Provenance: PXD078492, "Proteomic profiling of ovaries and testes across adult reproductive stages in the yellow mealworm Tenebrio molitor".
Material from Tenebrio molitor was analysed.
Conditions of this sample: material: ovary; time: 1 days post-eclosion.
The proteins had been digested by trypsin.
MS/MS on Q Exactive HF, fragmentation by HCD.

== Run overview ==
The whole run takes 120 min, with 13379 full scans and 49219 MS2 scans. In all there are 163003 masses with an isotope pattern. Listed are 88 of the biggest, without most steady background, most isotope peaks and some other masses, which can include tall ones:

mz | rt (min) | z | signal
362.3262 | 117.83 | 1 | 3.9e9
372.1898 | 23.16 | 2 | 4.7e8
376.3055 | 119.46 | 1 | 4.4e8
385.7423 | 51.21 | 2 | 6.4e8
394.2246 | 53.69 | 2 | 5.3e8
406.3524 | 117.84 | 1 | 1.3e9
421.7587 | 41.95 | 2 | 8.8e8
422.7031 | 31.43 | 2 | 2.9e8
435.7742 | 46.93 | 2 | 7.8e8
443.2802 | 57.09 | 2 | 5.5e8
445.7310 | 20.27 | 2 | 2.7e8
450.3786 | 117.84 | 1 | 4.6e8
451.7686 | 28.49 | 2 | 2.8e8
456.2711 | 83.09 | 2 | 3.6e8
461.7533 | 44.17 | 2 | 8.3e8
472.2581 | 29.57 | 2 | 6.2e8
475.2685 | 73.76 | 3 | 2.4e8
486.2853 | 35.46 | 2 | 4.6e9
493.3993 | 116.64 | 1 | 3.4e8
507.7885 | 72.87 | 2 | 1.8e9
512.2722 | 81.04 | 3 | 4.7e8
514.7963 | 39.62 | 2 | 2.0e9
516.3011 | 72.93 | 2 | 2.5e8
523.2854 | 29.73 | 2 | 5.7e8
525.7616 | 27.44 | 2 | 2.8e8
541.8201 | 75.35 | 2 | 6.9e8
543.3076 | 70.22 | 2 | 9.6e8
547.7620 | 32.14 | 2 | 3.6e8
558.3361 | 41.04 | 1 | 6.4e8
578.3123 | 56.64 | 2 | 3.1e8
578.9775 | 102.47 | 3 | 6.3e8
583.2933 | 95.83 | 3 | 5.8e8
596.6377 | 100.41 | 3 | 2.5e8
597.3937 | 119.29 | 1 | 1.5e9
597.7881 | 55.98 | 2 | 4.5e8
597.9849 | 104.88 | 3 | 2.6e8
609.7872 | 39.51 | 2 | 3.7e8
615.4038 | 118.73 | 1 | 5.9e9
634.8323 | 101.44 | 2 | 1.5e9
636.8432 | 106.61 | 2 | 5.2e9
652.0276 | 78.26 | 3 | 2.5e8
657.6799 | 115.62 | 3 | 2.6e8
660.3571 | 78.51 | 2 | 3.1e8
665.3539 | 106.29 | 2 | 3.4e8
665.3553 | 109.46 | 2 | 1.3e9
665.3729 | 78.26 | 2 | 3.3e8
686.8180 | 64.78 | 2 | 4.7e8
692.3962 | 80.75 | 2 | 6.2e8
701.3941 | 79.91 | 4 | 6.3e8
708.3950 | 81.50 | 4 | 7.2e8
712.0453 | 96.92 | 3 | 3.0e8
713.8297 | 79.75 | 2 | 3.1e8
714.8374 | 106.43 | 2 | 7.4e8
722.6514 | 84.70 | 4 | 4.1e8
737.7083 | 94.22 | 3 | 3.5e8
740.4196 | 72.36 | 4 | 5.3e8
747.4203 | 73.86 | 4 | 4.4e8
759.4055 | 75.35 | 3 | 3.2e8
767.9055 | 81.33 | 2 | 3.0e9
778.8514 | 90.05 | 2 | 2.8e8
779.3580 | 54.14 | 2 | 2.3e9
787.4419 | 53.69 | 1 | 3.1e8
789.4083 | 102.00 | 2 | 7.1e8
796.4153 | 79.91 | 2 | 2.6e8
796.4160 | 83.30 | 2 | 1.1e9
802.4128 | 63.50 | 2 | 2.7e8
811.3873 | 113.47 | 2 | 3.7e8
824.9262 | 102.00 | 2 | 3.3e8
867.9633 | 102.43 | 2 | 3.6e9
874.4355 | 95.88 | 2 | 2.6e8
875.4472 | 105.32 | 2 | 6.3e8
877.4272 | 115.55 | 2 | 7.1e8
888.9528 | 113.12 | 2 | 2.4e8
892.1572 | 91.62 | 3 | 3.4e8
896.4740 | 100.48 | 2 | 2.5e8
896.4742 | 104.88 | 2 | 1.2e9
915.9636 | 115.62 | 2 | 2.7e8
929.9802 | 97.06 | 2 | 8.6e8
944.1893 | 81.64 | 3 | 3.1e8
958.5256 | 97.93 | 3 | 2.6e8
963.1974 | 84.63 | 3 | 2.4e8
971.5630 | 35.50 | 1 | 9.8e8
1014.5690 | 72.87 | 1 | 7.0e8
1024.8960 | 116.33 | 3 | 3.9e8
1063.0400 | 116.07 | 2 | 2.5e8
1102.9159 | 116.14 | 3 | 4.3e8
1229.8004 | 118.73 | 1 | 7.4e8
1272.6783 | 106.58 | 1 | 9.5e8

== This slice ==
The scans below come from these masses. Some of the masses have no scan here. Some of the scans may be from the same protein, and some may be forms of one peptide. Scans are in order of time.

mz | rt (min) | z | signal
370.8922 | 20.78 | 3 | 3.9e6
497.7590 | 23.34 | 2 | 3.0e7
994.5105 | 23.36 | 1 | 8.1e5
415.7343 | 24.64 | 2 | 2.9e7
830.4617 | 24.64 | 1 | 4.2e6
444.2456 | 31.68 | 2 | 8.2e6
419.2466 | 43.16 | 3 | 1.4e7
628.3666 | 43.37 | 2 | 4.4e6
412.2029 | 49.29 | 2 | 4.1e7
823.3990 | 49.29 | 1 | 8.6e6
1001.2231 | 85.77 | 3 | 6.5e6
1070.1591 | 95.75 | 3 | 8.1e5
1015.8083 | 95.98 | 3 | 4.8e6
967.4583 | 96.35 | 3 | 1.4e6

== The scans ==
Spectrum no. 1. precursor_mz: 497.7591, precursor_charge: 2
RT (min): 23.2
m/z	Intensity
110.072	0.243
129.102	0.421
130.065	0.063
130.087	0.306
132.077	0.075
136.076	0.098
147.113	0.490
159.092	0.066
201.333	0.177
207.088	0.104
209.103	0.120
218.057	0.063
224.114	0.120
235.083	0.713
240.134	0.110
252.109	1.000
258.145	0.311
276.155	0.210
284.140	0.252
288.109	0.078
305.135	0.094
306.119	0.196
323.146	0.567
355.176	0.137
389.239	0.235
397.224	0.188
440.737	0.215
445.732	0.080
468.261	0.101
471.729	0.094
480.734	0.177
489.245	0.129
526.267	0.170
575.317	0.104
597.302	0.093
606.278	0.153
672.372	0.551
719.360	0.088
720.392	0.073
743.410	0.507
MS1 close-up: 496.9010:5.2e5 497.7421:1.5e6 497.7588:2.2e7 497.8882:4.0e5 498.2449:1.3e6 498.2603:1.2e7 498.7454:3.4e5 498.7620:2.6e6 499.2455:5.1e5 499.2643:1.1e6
ID: NHAPWLEK, probability 99%
Protein: Transferrin-like domain-containing protein (GEV33_008718, A0A8J6LC27)
Fragment assignments: 252.11 (b2) | 235.08 (b2-17) | 323.15 (b3) | 672.37 (y5) | 743.41 (y6) | 147.11 (y1) | 129.10 (y1-18) | 258.15 (y2-18) | 130.09 (y1-17) | 284.14 (int(PW)) | 110.07 (Imm-H) | 389.24 (y3) | 440.74 (y7^2) | 276.16 (y2) | 306.12 (b3-17) | 397.22 (int(PWL)) | 526.27 (int(PWLE)) | 606.28 (b5) | 355.18 (int(APW)) | 489.25 (p-17^2) | 224.11 (a2) | 209.10 (int(HA)) | 575.32 (y4) | 468.26 (int(APWL)) | 305.14 (b3-18) | 719.36 (b6) | 159.09 (Imm-W)

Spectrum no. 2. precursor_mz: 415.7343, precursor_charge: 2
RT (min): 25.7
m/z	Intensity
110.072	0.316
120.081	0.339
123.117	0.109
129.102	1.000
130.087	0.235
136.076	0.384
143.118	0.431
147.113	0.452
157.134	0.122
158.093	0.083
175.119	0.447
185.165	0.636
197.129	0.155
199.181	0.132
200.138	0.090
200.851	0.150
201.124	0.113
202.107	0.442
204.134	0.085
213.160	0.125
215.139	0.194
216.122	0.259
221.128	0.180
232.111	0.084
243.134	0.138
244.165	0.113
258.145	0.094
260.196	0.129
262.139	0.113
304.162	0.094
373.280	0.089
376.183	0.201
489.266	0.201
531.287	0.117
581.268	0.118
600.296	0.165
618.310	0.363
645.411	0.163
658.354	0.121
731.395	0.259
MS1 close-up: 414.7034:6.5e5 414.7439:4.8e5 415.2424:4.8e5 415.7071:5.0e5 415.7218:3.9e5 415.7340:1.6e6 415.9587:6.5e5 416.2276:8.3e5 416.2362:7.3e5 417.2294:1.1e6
ID: VLELNDK, probability 98%
Protein: Transferrin-like domain-containing protein (GEV33_008718, A0A8J6LC27)
Fragment assignments: 129.10 (y1-18) | 185.17 (a2) | 147.11 (y1) | 618.31 (y5) | 731.40 (y6) | 130.09 (y1-17) | 489.27 (y4) | 376.18 (y3) | 600.30 (y5-18) | 213.16 (b2) | 262.14 (y2)

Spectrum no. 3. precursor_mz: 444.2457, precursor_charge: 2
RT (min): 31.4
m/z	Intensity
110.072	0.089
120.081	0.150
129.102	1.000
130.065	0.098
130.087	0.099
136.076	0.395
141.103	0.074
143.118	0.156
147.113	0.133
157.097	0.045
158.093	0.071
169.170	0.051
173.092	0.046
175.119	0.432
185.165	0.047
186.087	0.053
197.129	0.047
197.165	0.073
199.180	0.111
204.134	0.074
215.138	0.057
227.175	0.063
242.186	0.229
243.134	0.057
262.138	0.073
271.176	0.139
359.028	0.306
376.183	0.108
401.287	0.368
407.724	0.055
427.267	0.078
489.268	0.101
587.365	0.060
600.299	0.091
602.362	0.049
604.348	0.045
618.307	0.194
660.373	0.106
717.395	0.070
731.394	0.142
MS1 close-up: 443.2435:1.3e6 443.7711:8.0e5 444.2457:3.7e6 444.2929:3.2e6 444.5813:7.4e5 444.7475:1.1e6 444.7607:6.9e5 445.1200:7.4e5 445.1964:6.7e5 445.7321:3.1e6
Relative to scan 2, this peptide measures about 57.02 Da heavier. Recurring here: that scan's y1, y2, y3, y4, y5 and y6.
ID: (+57.02)-VLELNDK, probability 90%
Protein: Transferrin-like domain-containing protein (GEV33_008718, A0A8J6LC27)
Fragment assignments: 129.10 (a1) | 242.19 (a2) | 618.31 (y5) | 731.39 (y6) | 147.11 (y1) | 376.18 (y3) | 489.27 (y4) | 130.09 (y1-17) | 600.30 (y5-18) | 262.14 (y2) | 157.10 (b1)

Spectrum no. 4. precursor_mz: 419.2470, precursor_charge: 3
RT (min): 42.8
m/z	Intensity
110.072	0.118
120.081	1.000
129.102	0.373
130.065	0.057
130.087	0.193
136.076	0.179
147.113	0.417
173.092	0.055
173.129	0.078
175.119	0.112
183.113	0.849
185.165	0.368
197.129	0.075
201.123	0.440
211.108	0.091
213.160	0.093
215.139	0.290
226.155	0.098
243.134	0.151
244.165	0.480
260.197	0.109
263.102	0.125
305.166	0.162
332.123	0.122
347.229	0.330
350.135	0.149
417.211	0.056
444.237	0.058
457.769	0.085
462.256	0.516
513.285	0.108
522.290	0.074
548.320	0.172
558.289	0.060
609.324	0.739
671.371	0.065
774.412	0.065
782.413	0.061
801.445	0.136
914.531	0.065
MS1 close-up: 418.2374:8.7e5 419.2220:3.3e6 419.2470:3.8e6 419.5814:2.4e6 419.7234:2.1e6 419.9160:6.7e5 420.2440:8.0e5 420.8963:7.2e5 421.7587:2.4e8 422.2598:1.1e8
Compared with scan 2, this peptide measures about 425.27 Da heavier. Shared peaks include scan 2's b2 and y1. Shifted by that mass: scan 2's y3 to 801.45 (y7 here), y4 to 914.53 (y8 here).
ID: VLELNDKTVPK, probability 99%
Protein: Transferrin-like domain-containing protein (GEV33_008718, A0A8J6LC27)
Fragment assignments: 244.17 (y2) | 147.11 (y1) | 129.10 (y1-18) | 185.17 (a2) | 130.09 (y1-17) | 801.45 (y7) | 513.29 (y9-18^2) | 226.16 (y2-18) | 213.16 (b2) | 457.77 (y8^2) | 522.29 (y9^2) | 914.53 (y8)

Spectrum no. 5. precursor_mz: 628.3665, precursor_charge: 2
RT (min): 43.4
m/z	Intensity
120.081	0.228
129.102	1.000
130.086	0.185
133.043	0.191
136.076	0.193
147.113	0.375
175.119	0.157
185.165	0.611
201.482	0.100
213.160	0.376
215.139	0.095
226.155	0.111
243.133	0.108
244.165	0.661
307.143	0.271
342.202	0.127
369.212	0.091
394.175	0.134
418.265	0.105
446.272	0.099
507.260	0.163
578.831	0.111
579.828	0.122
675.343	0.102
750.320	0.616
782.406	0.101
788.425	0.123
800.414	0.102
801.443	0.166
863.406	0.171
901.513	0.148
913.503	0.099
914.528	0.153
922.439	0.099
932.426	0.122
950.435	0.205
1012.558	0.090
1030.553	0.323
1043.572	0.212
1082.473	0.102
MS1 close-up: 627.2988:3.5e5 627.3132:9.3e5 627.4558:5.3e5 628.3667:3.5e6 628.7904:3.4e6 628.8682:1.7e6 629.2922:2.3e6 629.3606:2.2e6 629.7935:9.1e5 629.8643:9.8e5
The same neutral mass as scan 4, in a different charge state. Shared peaks include scan 4's b2, y1, y2, y7 and y8.
ID: VLELNDKTVPK, probability 99%
Protein: Transferrin-like domain-containing protein (GEV33_008718, A0A8J6LC27)
Fragment assignments: 129.10 (y1-18) | 244.17 (y2) | 185.17 (a2) | 213.16 (b2) | 147.11 (y1) | 1043.57 (y9) | 130.09 (y1-17) | 801.44 (y7) | 914.53 (y8) | 342.20 (b3) | 578.83 (y10^2) | 226.16 (y2-18) | 913.50 (b8) | 1012.56 (b9)
Further peaks fit a co-eluting peptide: YREWDLSC(+57.02)K (2+), giving 307.14 (y2) | 394.18 (y3) | 507.26 (y4) | 750.32 (b5) | 863.41 (b6) | 950.44 (b7)

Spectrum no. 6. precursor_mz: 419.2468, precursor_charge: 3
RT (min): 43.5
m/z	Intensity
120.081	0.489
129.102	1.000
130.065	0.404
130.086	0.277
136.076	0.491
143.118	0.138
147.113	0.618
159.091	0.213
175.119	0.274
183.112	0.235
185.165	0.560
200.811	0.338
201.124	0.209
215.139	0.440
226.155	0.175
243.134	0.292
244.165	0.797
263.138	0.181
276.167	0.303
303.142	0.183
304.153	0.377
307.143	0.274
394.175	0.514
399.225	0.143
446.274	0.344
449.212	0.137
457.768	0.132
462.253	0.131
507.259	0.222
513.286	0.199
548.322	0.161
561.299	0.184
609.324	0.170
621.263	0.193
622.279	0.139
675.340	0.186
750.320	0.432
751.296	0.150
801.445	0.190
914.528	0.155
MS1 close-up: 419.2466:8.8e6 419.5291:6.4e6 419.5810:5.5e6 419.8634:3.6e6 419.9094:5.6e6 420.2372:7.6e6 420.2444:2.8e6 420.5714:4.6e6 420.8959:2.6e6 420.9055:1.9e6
Same neutral mass as scan 5, in a different charge state and at about the same time. Shared peaks include scan 5's y1, y2, y7 and y8.
ID: VLELNDKTVPK, probability 90%
Protein: Transferrin-like domain-containing protein (GEV33_008718, A0A8J6LC27)
Fragment assignments: 129.10 (y1-18) | 244.17 (y2) | 147.11 (y1) | 185.17 (a2) | 130.09 (y1-17) | 513.29 (y9-18^2) | 801.45 (y7) | 226.16 (y2-18) | 914.53 (y8) | 457.77 (y8^2)

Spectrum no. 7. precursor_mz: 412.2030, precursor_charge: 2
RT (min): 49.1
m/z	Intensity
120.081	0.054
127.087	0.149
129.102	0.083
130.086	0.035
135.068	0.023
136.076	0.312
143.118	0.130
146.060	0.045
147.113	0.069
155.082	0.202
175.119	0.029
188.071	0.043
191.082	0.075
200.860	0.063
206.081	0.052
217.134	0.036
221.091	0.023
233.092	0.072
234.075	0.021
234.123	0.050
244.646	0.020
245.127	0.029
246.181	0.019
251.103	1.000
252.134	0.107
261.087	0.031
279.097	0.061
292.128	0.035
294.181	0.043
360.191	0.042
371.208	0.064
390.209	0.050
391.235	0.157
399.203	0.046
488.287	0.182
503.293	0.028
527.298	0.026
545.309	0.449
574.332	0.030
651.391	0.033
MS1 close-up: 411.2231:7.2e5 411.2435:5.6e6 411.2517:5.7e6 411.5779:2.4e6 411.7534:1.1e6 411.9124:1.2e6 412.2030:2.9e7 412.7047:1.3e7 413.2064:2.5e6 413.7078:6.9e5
ID: DYGPPFK, probability 99%
Protein: Transferrin-like domain-containing protein (GEV33_008718, A0A8J6LC27)
Fragment assignments: 251.10 (a2) | 545.31 (y5) | 136.08 (Imm-Y) | 155.08 (int(GP)) | 488.29 (y4) | 391.24 (y3) | 127.09 (int(GP-28)) | 252.13 (int(GPP)) | 129.10 (y1-18) | 147.11 (y1) | 279.10 (b2) | 120.08 (Imm-F) | 399.20 (int(GPPF)) | 294.18 (y2) | 217.13 (int(PF-28)) | 130.09 (y1-17) | 261.09 (b2-18) | 245.13 (int(PF)) | 221.09 (int(YG)) | 244.65 (y4^2)

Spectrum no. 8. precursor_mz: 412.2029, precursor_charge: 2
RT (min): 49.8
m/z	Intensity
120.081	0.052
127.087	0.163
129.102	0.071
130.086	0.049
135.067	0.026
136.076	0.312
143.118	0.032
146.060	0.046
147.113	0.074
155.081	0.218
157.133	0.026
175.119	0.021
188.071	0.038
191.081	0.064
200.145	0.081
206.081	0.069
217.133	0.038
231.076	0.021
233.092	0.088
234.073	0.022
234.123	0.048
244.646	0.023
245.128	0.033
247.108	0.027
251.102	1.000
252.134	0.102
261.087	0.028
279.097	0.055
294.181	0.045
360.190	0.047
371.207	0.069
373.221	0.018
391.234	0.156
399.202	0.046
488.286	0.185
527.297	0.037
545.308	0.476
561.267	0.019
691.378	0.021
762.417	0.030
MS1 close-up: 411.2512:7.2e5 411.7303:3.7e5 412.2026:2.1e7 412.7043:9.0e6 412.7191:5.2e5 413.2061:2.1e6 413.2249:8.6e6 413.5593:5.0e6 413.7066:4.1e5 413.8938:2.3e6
Same precursor as scan 7. Shared peaks include scan 7's b2, y1, y2, y3, y4, y4^2 and y5.
ID: DYGPPFK, probability 99%
Protein: Transferrin-like domain-containing protein (GEV33_008718, A0A8J6LC27)
Fragment assignments: 251.10 (a2) | 545.31 (y5) | 136.08 (Imm-Y) | 155.08 (int(GP)) | 488.29 (y4) | 127.09 (int(GP-28)) | 391.23 (y3) | 252.13 (int(GPP)) | 147.11 (y1) | 129.10 (y1-18) | 279.10 (b2) | 120.08 (Imm-F) | 130.09 (y1-17) | 399.20 (int(GPPF)) | 294.18 (y2) | 217.13 (int(PF-28)) | 245.13 (int(PF)) | 261.09 (b2-18) | 244.65 (y4^2) | 373.22 (y3-18)

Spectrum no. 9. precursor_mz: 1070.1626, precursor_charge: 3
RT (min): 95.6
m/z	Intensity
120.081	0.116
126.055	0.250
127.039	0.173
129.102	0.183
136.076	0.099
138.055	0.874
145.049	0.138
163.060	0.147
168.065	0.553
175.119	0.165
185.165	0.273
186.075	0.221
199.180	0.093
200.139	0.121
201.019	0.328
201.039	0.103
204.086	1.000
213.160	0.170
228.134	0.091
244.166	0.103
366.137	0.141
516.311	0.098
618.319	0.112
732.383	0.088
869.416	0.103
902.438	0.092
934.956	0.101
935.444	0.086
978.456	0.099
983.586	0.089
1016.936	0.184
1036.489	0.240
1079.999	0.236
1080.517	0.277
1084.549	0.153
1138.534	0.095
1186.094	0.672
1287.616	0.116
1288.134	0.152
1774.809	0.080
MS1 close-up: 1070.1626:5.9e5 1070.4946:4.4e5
ID: VISPGDYLDKAN(+1038.38)YTDVIER at M+2, probability 90%
Protein: Transferrin-like domain-containing protein (GEV33_008718, A0A8J6LC27)
Fragment assignments: 204.09 (HexNAc) | 138.06 (HexNAc fragment) | 1186.09 (Y1^2) | 168.07 (HexNAc-2H2O) | 1080.52 (y9) | 185.17 (a2) | 186.08 (HexNAc-H2O) | 213.16 (b2) | 175.12 (y1) | 1084.55 (Y0^2) | 366.14 (HexHexNAc) | 200.14 (int(KA)) | 1287.62 (Y2^2) | 934.96 (y16^2) | 136.08 (Imm-Y) | 978.46 (y17^2) | 516.31 (y4) | 732.38 (y6)

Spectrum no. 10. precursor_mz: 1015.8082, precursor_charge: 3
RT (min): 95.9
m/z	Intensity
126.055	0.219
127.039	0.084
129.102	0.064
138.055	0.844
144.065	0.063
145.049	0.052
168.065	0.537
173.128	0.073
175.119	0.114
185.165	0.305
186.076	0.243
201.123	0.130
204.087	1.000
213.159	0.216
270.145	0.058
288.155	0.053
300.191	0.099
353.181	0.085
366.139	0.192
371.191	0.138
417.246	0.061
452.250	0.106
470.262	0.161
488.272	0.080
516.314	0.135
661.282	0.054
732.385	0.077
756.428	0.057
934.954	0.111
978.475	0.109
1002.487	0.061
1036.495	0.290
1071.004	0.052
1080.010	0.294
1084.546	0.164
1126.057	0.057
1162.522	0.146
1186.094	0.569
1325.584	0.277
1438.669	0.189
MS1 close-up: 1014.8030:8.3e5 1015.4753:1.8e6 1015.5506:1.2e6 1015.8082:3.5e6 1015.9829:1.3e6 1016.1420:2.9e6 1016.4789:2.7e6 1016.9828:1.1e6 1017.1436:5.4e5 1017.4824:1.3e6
ID: VISPGDYLDKANYTDVIER, glycosylated (about 876 Da of glycan, composition uncertain), taking the precursor as the M+1 isotope peak, probability 90%
Protein: Transferrin-like domain-containing protein (GEV33_008718, A0A8J6LC27)
Fragment assignments: 204.09 (HexNAc) | 138.06 (HexNAc fragment) | 1186.09 (Y1^2) | 168.07 (HexNAc-2H2O) | 185.17 (a2) | 186.08 (HexNAc-H2O) | 213.16 (b2) | 366.14 (HexHexNAc) | 1084.55 (Y0^2) | 516.31 (y4) | 201.12 (int(IS)) | 175.12 (y1) | 934.95 (y16^2) | 978.48 (y17^2) | 300.19 (b3) | 732.39 (y6) | 173.13 (int(IS-28)) | 144.07 (HexNAc fragment) | 417.25 (y3) | 661.28 (int(PGDYLD))

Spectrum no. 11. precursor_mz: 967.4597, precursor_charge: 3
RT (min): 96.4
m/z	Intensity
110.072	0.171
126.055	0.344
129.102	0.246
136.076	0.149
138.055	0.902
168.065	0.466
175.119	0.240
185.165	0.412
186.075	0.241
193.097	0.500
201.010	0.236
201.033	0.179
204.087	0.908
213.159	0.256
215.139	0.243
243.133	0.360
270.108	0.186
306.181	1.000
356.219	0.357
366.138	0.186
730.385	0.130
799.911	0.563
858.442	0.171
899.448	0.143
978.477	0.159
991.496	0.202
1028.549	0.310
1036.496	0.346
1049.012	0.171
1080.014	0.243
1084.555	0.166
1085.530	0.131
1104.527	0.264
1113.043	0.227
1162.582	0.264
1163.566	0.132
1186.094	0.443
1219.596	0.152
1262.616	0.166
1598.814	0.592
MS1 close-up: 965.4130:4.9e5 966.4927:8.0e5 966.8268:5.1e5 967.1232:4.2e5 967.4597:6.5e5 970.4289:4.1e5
ID: none found

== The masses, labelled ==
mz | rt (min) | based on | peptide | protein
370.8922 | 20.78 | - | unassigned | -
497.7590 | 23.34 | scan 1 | NHAPWLEK | Transferrin-like domain-containing protein (A0A8J6LC27)
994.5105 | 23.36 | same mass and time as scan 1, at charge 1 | NHAPWLEK | Transferrin-like domain-containing protein (A0A8J6LC27)
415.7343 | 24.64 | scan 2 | VLELNDK | Transferrin-like domain-containing protein (A0A8J6LC27)
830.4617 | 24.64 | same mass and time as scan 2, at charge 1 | VLELNDK | Transferrin-like domain-containing protein (A0A8J6LC27)
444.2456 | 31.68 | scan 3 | (+57.02)-VLELNDK | Transferrin-like domain-containing protein (A0A8J6LC27)
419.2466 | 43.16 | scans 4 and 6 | VLELNDKTVPK | Transferrin-like domain-containing protein (A0A8J6LC27)
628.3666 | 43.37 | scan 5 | VLELNDKTVPK | Transferrin-like domain-containing protein (A0A8J6LC27)
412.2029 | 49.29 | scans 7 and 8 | DYGPPFK | Transferrin-like domain-containing protein (A0A8J6LC27)
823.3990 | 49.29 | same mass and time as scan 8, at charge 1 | DYGPPFK | Transferrin-like domain-containing protein (A0A8J6LC27)
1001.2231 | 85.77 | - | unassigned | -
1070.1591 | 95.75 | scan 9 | VISPGDYLDKAN(+1038.38)YTDVIER at M+2 | Transferrin-like domain-containing protein (A0A8J6LC27)
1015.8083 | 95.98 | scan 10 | VISPGDYLDKANYTDVIER, glycosylated (about 876 Da of glycan, composition uncertain), taking the precursor as the M+1 isotope peak | Transferrin-like domain-containing protein (A0A8J6LC27)
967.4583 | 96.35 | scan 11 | unassigned | -

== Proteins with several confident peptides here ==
- Scans 1, 2, 3, 4, 5, 6, 7, 8, 9 and 10: 5 peptides of Transferrin-like domain-containing protein (GEV33_008718, A0A8J6LC27). These scans cover residues 619-637 and 641-666 of its 1012 residues.